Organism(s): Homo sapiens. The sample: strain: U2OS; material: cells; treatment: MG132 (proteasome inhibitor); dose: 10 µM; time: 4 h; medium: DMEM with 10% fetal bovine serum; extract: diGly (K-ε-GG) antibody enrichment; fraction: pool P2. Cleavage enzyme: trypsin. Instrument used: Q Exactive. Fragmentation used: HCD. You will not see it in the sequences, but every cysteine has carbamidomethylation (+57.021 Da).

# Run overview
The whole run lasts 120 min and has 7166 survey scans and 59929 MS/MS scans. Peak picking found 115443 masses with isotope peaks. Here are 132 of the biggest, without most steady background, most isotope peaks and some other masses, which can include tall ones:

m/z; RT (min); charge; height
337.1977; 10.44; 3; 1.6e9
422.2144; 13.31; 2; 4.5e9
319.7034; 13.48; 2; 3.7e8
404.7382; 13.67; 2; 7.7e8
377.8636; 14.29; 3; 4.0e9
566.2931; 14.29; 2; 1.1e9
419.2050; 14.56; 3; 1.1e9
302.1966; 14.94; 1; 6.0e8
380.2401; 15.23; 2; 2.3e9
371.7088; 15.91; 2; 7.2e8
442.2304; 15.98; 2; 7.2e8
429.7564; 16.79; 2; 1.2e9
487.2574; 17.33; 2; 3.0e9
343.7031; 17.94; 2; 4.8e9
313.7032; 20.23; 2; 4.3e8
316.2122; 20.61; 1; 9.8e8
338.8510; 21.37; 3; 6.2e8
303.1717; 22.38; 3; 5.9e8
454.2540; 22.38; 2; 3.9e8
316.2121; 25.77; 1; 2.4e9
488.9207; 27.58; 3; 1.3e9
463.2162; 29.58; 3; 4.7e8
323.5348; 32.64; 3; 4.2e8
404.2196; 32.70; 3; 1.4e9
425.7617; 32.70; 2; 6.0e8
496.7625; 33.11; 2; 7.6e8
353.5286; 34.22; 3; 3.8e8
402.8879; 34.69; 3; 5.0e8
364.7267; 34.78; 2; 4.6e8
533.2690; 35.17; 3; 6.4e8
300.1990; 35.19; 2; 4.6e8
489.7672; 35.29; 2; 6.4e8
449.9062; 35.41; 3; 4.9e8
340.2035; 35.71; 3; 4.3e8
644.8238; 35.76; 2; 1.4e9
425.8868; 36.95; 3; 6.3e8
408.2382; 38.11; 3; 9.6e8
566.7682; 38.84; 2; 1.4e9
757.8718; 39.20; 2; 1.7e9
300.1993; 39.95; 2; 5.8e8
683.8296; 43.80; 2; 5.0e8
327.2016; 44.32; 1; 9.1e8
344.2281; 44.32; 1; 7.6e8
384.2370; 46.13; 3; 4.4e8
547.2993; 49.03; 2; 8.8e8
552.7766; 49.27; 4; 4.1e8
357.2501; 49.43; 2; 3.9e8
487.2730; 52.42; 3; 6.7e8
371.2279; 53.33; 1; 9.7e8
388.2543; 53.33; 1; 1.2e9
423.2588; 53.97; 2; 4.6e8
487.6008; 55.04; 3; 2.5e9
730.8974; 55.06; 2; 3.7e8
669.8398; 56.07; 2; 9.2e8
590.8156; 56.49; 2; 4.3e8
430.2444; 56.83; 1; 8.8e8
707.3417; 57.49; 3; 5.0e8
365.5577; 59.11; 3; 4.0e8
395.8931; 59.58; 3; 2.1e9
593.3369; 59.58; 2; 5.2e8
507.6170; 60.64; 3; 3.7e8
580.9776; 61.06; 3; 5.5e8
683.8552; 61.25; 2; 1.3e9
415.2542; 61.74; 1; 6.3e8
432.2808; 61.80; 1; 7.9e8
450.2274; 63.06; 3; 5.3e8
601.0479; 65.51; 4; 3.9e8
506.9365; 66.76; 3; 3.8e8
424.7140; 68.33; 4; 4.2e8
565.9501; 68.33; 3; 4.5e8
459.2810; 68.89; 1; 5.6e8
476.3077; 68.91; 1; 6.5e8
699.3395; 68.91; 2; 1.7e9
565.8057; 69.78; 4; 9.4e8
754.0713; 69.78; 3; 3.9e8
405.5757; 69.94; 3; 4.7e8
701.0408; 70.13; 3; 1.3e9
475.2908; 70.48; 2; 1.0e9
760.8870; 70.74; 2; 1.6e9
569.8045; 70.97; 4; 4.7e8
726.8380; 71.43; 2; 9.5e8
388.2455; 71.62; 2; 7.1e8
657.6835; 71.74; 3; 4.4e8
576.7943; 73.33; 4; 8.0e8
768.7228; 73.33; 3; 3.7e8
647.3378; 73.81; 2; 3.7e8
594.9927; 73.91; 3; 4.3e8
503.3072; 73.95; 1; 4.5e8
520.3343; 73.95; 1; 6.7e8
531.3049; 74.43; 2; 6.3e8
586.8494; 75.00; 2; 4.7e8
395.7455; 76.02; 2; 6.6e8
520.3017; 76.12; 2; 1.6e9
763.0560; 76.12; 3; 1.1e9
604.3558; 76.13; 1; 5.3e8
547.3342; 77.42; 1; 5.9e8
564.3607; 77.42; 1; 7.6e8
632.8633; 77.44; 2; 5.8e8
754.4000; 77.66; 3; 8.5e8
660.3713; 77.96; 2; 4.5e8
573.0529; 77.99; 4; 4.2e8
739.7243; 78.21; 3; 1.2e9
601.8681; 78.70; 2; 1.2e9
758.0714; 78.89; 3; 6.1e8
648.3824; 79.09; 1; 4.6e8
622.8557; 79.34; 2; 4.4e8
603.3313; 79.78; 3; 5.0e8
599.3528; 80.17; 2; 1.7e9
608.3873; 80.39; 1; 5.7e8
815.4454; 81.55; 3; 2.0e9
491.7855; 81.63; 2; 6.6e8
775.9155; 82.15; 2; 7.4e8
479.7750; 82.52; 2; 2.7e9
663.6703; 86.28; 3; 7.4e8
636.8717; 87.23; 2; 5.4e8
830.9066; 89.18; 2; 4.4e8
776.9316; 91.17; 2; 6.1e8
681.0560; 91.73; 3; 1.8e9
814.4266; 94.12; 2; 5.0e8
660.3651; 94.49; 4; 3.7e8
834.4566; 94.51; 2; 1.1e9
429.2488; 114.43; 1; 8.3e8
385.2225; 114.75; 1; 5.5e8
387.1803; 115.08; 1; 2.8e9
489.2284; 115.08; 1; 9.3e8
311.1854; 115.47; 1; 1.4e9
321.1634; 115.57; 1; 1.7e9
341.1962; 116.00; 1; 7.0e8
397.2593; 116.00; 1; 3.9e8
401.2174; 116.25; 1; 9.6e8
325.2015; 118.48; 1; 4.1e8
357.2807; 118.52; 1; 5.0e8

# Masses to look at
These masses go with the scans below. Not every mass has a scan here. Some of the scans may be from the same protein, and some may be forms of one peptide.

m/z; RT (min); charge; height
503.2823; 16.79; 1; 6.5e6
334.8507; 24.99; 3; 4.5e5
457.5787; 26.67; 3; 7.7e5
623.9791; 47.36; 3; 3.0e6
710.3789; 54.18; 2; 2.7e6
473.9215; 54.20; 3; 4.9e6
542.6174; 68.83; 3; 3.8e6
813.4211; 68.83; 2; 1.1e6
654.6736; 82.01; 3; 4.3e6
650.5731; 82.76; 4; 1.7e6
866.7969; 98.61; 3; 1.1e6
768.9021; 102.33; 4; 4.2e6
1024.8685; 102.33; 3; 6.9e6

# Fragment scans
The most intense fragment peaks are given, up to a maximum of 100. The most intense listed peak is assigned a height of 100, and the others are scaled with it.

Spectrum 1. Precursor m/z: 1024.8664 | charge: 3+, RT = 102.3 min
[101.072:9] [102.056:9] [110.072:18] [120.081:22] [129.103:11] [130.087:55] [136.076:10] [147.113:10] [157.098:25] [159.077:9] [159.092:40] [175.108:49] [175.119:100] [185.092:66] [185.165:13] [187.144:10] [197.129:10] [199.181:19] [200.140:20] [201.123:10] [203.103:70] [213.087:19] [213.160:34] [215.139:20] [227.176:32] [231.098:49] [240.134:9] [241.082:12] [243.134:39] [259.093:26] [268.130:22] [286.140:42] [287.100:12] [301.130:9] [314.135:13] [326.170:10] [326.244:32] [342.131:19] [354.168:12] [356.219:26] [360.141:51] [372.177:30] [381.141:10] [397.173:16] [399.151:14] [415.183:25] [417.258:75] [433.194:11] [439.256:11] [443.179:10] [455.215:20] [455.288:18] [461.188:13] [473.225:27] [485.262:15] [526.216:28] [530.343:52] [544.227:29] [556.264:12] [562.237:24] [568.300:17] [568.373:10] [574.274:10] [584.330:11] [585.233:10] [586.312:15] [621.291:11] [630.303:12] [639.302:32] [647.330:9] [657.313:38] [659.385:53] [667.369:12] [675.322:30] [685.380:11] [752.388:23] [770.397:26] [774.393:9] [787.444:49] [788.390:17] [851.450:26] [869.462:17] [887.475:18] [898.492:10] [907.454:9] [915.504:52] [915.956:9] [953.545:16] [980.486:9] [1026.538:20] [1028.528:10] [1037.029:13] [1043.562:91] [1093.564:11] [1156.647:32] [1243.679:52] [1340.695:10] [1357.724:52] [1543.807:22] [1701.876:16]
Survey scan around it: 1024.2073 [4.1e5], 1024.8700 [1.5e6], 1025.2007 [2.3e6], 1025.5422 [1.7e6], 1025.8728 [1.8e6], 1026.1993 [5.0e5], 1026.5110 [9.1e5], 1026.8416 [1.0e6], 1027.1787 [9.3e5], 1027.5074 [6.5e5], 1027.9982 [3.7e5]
Top hit: TTTEELLVLLEEGTWNSIQQQEIK(gg)R
P(correct): 0.99
Explained peaks: immonium Q 101.072, immonium E 102.056, internal GT 159.077, immonium W 159.092, a2 175.108, y1 175.119, b2-H2O 185.092, internal LV-CO 185.165, internal LL-CO 199.181, internal SI 201.123, b2 203.103, internal TE-H2O 213.087, internal LV 213.160, internal EL-CO 215.139, internal LL 227.176, internal TE 231.098, internal EE-H2O 241.082, internal EL 243.134, internal EE 259.093, b3-H2O 286.140, internal WN 301.130, internal LLV 326.244, internal TEE-H2O 342.131, internal EEL-H2O 354.168, internal ELL 356.219, internal TEE 360.141, internal EEL 372.177, b4-H2O 415.183, y2 417.258, b4 433.194, internal ELLV 455.288, internal TTEE 461.188, internal TEEL 473.225, internal EELL 485.262, y3 530.343, b5-H2O 544.227, b5 562.237, a6 647.330, b6-H2O 657.313, y4 659.385, b6 675.322, b7-H2O 770.397, y5 787.444, b8-H2O 869.462, b8 887.475, y14-NH3²⁺ 907.454, y6 915.504, y14²⁺ 915.956, y15²⁺ 980.486, y7-NH3 1026.538, y16²⁺ 1037.029, y7 1043.562, y17²⁺ 1093.564, y8 1156.647, y9 1243.679, y10-NH3 1340.695, y10 1357.724, y11 1543.807, y13 1701.876

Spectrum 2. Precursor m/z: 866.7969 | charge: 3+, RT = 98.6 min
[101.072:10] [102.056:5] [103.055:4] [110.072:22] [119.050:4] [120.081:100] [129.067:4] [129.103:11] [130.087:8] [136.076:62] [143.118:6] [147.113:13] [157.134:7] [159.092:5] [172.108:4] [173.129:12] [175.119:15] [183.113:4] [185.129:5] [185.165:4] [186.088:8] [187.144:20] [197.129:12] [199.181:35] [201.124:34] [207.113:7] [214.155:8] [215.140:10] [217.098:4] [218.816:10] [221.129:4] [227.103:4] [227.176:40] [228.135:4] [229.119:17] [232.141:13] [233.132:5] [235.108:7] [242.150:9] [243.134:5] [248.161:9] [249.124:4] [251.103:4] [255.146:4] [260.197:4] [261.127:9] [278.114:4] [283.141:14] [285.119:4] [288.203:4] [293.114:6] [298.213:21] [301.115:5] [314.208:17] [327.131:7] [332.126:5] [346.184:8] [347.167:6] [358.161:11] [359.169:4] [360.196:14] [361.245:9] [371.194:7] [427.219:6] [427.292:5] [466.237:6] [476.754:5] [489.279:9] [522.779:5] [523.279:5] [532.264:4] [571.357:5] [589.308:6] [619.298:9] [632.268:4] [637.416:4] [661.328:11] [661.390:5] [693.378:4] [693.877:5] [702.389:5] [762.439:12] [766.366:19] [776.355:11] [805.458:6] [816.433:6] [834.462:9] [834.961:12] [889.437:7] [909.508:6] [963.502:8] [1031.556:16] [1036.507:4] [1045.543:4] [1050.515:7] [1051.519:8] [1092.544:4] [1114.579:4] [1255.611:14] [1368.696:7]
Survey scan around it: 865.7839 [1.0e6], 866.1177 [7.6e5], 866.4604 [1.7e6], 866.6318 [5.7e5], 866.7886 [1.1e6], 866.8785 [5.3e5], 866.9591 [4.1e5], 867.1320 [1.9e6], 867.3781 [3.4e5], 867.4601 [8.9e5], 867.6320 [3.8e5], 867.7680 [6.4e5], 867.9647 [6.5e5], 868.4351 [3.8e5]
Top hit: LLALGENYELLIYEFNLK(gg)DGR selected as M+1
P(correct): 0.98
Explained peaks: immonium E 102.056, immonium F 120.081, immonium Y 136.076, y1 175.119, a2 199.181, b2 227.176, y2 232.141, internal ALG 242.150, b3 298.213, internal GEN 301.115, y3 347.167, internal ALGE 371.194, y4 589.308, y9-H2O²⁺ 619.298, y5 702.389, y6 816.433, y7 963.502, y8 1092.544, y9 1255.611, y10 1368.696

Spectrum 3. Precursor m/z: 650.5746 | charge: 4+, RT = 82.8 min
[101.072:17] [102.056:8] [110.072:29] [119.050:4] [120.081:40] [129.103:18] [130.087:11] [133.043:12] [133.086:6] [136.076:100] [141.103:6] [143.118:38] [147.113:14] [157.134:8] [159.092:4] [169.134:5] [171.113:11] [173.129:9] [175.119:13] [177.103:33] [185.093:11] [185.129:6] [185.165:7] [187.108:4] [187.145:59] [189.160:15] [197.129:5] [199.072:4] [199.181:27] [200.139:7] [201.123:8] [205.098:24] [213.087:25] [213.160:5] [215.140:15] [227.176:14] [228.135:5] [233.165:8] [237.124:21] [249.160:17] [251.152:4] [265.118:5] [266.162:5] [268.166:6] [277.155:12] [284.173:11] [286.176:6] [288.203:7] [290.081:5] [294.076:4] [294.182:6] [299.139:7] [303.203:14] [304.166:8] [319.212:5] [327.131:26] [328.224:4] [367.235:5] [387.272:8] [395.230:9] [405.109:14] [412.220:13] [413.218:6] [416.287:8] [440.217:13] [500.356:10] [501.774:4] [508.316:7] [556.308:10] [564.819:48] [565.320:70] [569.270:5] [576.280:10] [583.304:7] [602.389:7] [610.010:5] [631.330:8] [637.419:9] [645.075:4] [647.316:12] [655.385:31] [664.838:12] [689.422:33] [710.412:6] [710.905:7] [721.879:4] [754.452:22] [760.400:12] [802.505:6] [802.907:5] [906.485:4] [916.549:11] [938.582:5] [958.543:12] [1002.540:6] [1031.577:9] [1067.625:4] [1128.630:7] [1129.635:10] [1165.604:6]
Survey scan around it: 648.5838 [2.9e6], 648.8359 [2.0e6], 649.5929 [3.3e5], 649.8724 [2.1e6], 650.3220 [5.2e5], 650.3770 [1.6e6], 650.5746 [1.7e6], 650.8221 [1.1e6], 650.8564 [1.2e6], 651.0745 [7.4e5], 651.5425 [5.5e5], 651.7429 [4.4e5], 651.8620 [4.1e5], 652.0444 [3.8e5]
Top hit: LLTYCEDVYLYYK(gg)LAYEHK selected as M+1
P(correct): 0.99
Explained peaks: immonium E 102.056, immonium H 110.072, y1-H2O 129.103, y1-NH3 130.087, immonium C(cam) 133.043, immonium Y 136.076, y1 147.113, a2 199.181, b2 227.176, y2-H2O 266.162, y2 284.173, b3 328.224, internal CED 405.109, y3 413.218, internal YLY 440.217, y7²⁺ 501.774, internal YYK(gg) 569.270, y4 576.280, y8²⁺ 583.304, y5 647.316, y9²⁺ 664.838, y6 760.400, y11²⁺ 802.907, y7 1002.540, y8 1165.604

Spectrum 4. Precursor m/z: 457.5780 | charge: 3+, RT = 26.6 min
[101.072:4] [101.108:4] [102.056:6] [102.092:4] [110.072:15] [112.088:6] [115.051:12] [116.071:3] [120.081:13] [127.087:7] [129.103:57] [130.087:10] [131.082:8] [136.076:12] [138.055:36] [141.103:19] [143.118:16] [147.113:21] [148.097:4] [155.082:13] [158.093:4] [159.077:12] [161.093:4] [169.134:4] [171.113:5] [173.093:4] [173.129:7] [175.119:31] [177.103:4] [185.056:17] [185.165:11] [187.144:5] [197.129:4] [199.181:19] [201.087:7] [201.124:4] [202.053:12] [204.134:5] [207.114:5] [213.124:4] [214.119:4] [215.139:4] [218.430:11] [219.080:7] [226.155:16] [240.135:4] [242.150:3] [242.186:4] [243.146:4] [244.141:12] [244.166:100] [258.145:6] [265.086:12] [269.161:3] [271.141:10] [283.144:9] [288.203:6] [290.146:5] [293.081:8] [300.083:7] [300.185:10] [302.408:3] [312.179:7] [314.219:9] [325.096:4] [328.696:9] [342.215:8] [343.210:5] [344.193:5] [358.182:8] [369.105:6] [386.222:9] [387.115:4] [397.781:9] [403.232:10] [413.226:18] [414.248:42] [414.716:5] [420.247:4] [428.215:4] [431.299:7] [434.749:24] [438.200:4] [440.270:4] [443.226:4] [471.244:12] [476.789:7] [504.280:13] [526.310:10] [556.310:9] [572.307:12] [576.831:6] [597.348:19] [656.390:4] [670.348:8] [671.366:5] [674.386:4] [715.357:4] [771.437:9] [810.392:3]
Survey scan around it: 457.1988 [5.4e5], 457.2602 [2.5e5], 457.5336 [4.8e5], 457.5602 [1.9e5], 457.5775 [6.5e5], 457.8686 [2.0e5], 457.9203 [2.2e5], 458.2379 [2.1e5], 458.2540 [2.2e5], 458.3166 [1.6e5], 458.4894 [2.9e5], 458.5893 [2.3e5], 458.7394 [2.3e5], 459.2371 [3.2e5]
Top hit: AM(ox)AELK(gg)AITHR
P(correct): 0.90
Explained peaks: immonium E 102.056, immonium H 110.072, immonium R-NH3 112.088, b2-CH4SO 155.082, y1-NH3 158.093, y1 175.119, y3²⁺ 207.114, b2 219.080, y2 312.179, y3 413.226, y6²⁺ 420.247, b8-NH3²⁺ 471.244, y7²⁺ 476.789, y4 526.310, y9²⁺ 576.831, y5 597.348

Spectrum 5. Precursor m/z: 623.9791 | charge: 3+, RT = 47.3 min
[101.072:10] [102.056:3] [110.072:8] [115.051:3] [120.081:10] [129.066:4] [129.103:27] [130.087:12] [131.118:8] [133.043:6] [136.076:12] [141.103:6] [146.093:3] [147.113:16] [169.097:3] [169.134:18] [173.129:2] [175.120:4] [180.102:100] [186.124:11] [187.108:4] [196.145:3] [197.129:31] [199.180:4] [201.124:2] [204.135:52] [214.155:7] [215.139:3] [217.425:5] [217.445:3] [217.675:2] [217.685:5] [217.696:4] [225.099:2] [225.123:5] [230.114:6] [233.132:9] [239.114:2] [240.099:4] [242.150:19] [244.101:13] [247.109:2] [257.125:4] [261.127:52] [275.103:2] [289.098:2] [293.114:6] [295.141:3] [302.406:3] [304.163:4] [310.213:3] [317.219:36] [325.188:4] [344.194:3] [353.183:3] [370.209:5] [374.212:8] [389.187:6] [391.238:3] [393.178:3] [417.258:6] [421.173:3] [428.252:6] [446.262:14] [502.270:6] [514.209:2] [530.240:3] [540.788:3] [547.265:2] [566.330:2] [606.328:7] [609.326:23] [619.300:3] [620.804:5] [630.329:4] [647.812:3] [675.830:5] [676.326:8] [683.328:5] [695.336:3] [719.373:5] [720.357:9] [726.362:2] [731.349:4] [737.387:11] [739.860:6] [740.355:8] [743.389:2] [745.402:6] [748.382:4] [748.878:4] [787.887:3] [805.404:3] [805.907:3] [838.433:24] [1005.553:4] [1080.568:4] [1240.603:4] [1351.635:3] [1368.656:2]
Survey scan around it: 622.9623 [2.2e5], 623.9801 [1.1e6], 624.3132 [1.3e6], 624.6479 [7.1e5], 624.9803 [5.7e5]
Top hit: LM(ox)LQQCK(gg)TQYELGK
P(correct): 0.99
Explained peaks: immonium Q 101.072, immonium E 102.056, y1-H2O 129.103, y1-NH3 130.087, immonium C(cam) 133.043, immonium Y 136.076, y1 147.113, y2-H2O 186.124, y2-NH3 187.108, b2-CH4SO 197.129, y2 204.135, internal LQ-CO 214.155, internal TQ 230.114, a2 233.132, internal LQ 242.150, internal QQ 257.125, b2 261.127, internal YE-H2O 275.103, internal QC 289.098, internal YE 293.114, b3-CH4SO 310.213, y3 317.219, internal K(gg)T 344.194, internal LQQ 370.209, b3 374.212, internal M(ox)LQ 389.187, internal TQY 393.178, internal QYE 421.173, y4-H2O 428.252, y4 446.262, b4 502.270, internal LQQC 530.240, y8²⁺ 540.788, b5-CH4SO 566.330, y5 609.326, y9²⁺ 620.804, b5 630.329, y10-H2O²⁺ 675.830, y10-NH3²⁺ 676.326, y6-H2O 719.373, y6-NH3 720.357, b6-CH4SO 726.362, y6 737.387, y11-H2O²⁺ 739.860, y11-NH3²⁺ 740.355, y12²⁺ 805.404, y12²⁺ M+1 805.907, y7 838.433, y8 1080.568, y9 1240.603, y10-NH3 1351.635, y10 1368.656

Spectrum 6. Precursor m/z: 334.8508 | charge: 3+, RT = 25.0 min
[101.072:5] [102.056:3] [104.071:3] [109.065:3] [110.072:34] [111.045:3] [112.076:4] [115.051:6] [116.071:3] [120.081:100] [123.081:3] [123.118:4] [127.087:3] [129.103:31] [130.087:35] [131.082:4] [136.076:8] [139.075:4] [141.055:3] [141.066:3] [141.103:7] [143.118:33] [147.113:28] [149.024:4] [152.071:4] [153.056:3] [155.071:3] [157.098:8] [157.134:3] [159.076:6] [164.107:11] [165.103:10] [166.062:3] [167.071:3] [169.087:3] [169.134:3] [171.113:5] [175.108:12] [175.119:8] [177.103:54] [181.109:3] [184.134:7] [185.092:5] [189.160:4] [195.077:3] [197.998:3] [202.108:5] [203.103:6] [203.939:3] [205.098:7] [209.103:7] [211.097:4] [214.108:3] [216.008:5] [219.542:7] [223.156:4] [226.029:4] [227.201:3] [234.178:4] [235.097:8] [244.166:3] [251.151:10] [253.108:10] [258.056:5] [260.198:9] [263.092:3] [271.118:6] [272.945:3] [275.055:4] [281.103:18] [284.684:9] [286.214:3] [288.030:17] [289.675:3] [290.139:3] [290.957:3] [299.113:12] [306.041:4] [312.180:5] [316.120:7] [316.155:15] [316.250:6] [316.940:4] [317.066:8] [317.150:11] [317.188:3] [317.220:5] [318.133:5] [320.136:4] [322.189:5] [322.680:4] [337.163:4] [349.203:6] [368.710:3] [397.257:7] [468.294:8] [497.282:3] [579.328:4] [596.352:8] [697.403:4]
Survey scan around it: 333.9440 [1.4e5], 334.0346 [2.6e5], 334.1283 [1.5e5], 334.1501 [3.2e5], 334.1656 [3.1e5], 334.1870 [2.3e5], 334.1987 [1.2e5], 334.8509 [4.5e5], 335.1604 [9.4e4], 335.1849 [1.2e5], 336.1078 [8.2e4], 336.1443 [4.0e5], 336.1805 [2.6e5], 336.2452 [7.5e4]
Top hit: GFTTQAHLK
P(correct): 0.99
Explained peaks: immonium Q 101.072, immonium H 110.072, immonium F 120.081, y1-H2O 129.103, y1-NH3 130.087, y1 147.113, a2 177.103, b2 205.098, y2 260.198, internal AHL 322.189, internal QAH 337.163, y6²⁺ 349.203, y3 397.257, y4 468.294, y5-NH3 579.328, y5 596.352, y6 697.403

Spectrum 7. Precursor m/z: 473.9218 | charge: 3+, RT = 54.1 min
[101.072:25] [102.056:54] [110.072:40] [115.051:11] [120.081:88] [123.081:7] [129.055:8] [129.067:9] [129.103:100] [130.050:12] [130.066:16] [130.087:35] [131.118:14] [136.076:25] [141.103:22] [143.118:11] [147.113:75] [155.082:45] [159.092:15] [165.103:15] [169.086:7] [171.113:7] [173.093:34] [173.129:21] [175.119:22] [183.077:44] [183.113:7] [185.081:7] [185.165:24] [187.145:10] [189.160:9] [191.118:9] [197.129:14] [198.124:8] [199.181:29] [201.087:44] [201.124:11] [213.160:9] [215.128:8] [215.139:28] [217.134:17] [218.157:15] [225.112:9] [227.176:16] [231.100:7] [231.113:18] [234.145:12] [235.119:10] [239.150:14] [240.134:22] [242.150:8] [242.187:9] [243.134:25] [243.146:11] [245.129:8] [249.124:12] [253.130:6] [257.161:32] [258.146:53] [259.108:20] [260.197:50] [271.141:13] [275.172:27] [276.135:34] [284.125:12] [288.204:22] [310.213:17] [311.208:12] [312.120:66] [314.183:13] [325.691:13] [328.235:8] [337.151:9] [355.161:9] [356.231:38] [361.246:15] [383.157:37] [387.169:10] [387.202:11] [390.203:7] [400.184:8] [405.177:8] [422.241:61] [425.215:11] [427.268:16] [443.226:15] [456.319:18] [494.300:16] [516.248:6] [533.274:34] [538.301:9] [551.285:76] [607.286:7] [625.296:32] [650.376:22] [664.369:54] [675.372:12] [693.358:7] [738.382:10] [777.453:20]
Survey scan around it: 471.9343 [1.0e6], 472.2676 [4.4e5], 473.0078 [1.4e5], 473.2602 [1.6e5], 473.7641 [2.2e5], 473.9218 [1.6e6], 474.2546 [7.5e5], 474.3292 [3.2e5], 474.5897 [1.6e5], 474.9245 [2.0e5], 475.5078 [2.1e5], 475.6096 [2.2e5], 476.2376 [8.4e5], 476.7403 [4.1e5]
Top hit: EAEAK(gg)LLEFQK
P(correct): 0.99
Explained peaks: immonium Q 101.072, a1 102.056, immonium F 120.081, y1-H2O 129.103, y1-NH3 130.087, y1 147.113, a2 173.093, b2-H2O 183.077, b2 201.087, y2-H2O 257.161, y2-NH3 258.146, y2 275.172, b3-H2O 312.120, b4-H2O 383.157, internal EFQ-H2O 387.169, internal LEF 390.203, internal EFQ 405.177, y3 422.241, internal EAK(gg)-H2O 425.215, internal AK(gg)L 427.268, internal EAK(gg) 443.226, y4-H2O 533.274, y4 551.285, b5-H2O 625.296, y5 664.369, b6-H2O 738.382, y6 777.453

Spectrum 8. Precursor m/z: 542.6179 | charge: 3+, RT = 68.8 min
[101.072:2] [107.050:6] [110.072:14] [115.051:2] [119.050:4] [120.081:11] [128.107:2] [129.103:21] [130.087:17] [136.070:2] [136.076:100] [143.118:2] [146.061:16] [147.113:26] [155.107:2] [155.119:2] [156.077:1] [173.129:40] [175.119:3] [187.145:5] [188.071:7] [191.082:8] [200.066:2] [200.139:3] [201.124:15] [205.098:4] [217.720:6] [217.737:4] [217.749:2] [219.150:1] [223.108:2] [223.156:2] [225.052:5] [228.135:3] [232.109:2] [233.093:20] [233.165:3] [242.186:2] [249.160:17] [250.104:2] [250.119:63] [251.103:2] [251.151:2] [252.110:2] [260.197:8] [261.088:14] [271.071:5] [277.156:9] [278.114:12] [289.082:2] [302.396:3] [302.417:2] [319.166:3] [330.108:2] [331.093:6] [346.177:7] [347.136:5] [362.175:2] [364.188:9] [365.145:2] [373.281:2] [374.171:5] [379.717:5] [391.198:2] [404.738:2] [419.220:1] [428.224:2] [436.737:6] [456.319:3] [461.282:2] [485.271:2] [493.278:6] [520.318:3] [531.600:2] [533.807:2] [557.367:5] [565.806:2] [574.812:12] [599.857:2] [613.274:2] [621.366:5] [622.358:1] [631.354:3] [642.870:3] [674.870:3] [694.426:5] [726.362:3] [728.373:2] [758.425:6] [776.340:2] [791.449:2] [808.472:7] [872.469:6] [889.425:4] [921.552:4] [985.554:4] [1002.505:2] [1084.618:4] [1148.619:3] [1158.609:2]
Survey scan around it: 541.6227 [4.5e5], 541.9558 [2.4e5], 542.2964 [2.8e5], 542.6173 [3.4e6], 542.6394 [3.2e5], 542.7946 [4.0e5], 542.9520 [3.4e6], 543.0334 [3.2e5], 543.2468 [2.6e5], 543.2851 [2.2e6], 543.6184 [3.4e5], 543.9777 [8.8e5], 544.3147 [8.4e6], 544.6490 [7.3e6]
Top hit: NYSIYLNHTM(ox)LLK
P(correct): 0.99
Explained peaks: immonium H 110.072, y1-H2O 129.103, y1-NH3 130.087, immonium Y 136.076, y1 147.113, internal SI-CO 173.129, y3²⁺ 187.145, internal LN-CO 200.139, internal SI 201.124, internal YS-CO 223.108, internal LN 228.135, internal YS-H2O 233.093, y2-H2O 242.186, internal IY-CO 249.160, a2 250.119, internal YS 251.103, internal NH 252.110, y2 260.197, b2-NH3 261.088, internal IY 277.156, b2 278.114, internal YSI-H2O 346.177, b3-H2O 347.136, internal TM(ox)L 362.175, internal YSI 364.188, b3 365.145, y3 373.281, y6²⁺ 379.717, internal YLN 391.198, y7-CH4SO²⁺ 404.738, y7-NH3²⁺ 428.224, y7²⁺ 436.737, y4-CH4SO 456.319, y8-CH4SO²⁺ 461.282, y8²⁺ 493.278, y4 520.318, y5-CH4SO 557.367, y9-H2O²⁺ 565.806, y9²⁺ 574.812, y5 621.366, y10²⁺ 631.354, y11-CH4SO²⁺ 642.870, y11²⁺ 674.870, y6-CH4SO 694.426, y6 758.425, y7-CH4SO 808.472, y7 872.469, y8-CH4SO 921.552, y8 985.554, y9-CH4SO 1084.618, y9 1148.619

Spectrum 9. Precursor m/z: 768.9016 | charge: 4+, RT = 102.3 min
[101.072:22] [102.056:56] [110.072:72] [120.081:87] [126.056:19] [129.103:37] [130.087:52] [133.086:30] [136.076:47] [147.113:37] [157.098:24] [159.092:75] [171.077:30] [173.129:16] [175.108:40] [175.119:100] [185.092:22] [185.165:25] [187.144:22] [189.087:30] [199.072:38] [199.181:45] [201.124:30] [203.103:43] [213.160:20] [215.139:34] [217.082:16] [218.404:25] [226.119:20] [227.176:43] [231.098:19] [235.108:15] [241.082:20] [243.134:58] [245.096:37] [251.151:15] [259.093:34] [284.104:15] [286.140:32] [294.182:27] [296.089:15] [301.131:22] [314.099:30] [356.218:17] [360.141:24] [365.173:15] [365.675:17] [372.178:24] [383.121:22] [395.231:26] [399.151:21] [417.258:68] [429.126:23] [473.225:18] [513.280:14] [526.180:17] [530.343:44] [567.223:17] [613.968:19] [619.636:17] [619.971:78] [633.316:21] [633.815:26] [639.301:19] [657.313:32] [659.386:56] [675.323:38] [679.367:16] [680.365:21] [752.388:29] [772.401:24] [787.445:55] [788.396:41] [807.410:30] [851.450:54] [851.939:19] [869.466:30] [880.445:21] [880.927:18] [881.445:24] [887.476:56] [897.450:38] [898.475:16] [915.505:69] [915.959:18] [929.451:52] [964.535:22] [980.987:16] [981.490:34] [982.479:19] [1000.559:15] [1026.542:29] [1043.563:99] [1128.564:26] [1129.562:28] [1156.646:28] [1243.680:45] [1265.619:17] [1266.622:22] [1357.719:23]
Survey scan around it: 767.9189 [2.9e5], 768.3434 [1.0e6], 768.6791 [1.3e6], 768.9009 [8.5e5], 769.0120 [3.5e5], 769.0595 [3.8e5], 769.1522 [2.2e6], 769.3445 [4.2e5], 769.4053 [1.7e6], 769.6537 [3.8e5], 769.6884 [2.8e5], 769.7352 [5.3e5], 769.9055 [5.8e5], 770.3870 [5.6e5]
The same neutral mass as scan 1, at another charge and at about the same time. Recurring here: that scan's y4, y5, y6, y7, y8, y9, y10 and y14²⁺.
Top hit: TTTEELLVLLEEGTWNSIQQQEIK(gg)R
P(correct): 0.99
Explained peaks: immonium Q 101.072, immonium E 102.056, immonium W 159.092, a2 175.108, y1 175.119, b2-H2O 185.092, b2 203.103, b3-H2O 286.140, internal ELL 356.218, internal TEE 360.141, internal EEL 372.178, y2 417.258, internal TEEL 473.225, y7-H2O²⁺ 513.280, y3 530.343, b6-H2O 657.313, y4 659.386, b6 675.323, y10²⁺ 679.367, y11²⁺ 772.401, y5 787.445, b8-H2O 869.466, b8 887.476, y6-NH3 898.475, y6 915.505, y14²⁺ 915.959, b9 1000.559, y7-NH3 1026.542, y7 1043.563, y8 1156.646, y9 1243.680, y10 1357.719
Probably mixed in: ESDDPM(ox)AYIHFTAEGEVTFK, 3+, precursor 768.34. Ions: y1 147.113, b2 217.082, y2 294.182, y3 395.231, y6 680.365, y8 880.445, y9 981.490, y10 1128.564, y11 1265.619

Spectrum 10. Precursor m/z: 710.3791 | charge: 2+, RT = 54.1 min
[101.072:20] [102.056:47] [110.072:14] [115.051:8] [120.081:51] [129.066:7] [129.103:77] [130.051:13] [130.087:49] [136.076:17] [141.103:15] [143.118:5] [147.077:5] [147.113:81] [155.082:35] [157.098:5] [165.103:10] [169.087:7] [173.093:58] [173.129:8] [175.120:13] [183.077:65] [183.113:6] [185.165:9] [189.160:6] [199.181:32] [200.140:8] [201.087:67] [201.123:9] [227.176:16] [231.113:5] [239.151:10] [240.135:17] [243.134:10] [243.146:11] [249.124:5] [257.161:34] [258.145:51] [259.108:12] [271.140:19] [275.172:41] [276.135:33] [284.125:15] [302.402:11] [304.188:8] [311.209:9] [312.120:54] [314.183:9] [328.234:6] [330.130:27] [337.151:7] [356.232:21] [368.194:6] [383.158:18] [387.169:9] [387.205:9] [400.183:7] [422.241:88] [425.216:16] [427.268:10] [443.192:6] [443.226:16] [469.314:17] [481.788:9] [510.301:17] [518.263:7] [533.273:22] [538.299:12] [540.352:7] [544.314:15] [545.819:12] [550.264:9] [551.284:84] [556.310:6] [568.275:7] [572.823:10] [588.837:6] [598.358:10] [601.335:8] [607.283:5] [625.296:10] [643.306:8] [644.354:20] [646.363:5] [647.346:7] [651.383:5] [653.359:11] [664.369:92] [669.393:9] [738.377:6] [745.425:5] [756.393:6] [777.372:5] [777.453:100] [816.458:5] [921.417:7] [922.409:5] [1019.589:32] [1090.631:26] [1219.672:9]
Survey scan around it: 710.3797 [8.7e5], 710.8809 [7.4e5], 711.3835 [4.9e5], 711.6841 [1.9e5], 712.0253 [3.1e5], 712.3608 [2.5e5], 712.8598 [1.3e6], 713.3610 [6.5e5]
Same neutral mass as scan 7, at another charge and at about the same time. The peaks in common include that scan's b2, y1, y2, y3, y4, y5 and y6.
Top hit: EAEAK(gg)LLEFQK
P(correct): 0.99
Explained peaks: immonium Q 101.072, a1 102.056, immonium F 120.081, y1-H2O 129.103, y1-NH3 130.087, y1 147.113, a2 173.093, b2-H2O 183.077, internal LL-CO 199.181, b2 201.087, internal LL 227.176, internal LE 243.134, y2-H2O 257.161, y2-NH3 258.145, y2 275.172, internal FQ 276.135, b3-H2O 312.120, internal AK(gg) 314.183, internal K(gg)L-CO 328.234, b3 330.130, internal K(gg)L 356.232, b4-H2O 383.158, y3 422.241, internal EAK(gg)-H2O 425.216, internal AK(gg)L 427.268, internal EAK(gg) 443.226, internal K(gg)LL 469.314, y7²⁺ 510.301, internal LEFQ 518.263, y4-H2O 533.273, internal AK(gg)LL 540.352, y8²⁺ 545.819, y4 551.284, internal EAK(gg)L 556.310, internal K(gg)LLE 598.358, y9-H2O²⁺ 601.335, b5-H2O 625.296, b5 643.306, y5-H2O 646.363, y5-NH3 647.346, y5 664.369, b6-H2O 738.377, b6 756.393, y6 777.453, y7 1019.589, y8 1090.631, y9 1219.672

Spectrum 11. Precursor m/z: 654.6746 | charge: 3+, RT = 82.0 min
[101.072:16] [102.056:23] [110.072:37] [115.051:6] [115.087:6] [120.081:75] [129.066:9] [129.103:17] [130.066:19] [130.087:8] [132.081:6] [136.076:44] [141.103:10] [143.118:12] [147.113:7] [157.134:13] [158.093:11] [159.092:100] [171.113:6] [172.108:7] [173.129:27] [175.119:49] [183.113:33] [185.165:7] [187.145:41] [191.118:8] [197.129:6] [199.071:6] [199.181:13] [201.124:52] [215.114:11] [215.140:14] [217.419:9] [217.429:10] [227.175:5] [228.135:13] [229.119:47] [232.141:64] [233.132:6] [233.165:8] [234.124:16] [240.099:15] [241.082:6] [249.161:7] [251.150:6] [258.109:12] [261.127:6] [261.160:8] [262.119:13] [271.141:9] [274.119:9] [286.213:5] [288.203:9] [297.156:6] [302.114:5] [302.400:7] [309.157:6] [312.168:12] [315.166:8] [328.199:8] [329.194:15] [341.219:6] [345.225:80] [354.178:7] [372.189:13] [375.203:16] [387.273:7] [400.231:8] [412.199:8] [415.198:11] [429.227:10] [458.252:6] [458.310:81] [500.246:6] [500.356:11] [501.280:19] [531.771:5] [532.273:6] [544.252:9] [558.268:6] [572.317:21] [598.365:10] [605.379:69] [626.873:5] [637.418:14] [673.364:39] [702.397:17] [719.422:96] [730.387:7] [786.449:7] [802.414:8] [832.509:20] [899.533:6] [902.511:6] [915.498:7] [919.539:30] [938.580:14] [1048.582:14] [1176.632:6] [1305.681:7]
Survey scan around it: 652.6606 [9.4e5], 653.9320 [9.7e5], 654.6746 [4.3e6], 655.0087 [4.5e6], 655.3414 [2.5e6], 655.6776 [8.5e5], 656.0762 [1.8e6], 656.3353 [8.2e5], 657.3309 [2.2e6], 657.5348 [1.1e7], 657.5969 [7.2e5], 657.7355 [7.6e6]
Top hit: LDWK(gg)EQESLNFLIGR
P(correct): 0.99
Explained peaks: immonium Q 101.072, immonium E 102.056, immonium F 120.081, internal IG-CO 143.118, y1-NH3 158.093, immonium W 159.092, internal IG 171.113, y1 175.119, internal LI-CO 199.181, a2 201.124, y2-NH3 215.114, internal LI 227.175, internal LN 228.135, b2 229.119, y2 232.141, internal FL-CO 233.165, internal NF-CO 234.124, internal EQ-H2O 240.099, internal EQ 258.109, internal FL 261.160, internal NF 262.119, internal DW-CO 274.119, internal SLN-H2O 297.156, internal DW 302.114, internal SLN 315.166, y3-NH3 328.199, y3 345.225, internal K(gg)E-H2O 354.178, internal K(gg)E 372.189, internal LNF 375.203, b3 415.198, internal WK(gg) 429.227, y4 458.310, internal K(gg)EQ 500.246, internal DWK(gg) 544.252, internal WK(gg)E 558.268, y5 605.379, y6-NH3 702.397, y6 719.422, y7 832.509, y8-NH3 902.511, y8 919.539, y9 1048.582, y10 1176.632, y11 1305.681

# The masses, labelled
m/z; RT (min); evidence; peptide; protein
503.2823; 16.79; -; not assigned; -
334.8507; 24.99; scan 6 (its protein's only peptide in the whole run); GFTTQAHLK; ZBTB14 (rests on one peptide)
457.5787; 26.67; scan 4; AM(ox)AELK(gg)AITHR; RASGEF1A
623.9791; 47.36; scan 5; LM(ox)LQQCK(gg)TQYELGK; SPG11
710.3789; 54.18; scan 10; EAEAK(gg)LLEFQK; SPG11
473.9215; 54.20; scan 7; EAEAK(gg)LLEFQK; SPG11
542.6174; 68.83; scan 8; NYSIYLNHTM(ox)LLK; EIF2AK4
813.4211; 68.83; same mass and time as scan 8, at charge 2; NYSIYLNHTM(ox)LLK; EIF2AK4
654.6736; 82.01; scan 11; LDWK(gg)EQESLNFLIGR; SPG11
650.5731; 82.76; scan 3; LLTYCEDVYLYYK(gg)LAYEHK selected as M+1; SPG11
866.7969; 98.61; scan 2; LLALGENYELLIYEFNLK(gg)DGR selected as M+1; SPG11
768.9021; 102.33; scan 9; TTTEELLVLLEEGTWNSIQQQEIK(gg)R; SPG11
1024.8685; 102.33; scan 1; TTTEELLVLLEEGTWNSIQQQEIK(gg)R; SPG11

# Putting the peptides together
- Scans 1, 2, 3, 5, 7, 9, 10 and 11: 6 peptides of Spatacsin (SPG11, Q96JI7). These scans cover residues 104-124, 1310-1334, 1567-1577, 1608-1621, 1870-1884 and 2401-2419 of its 2443 residues.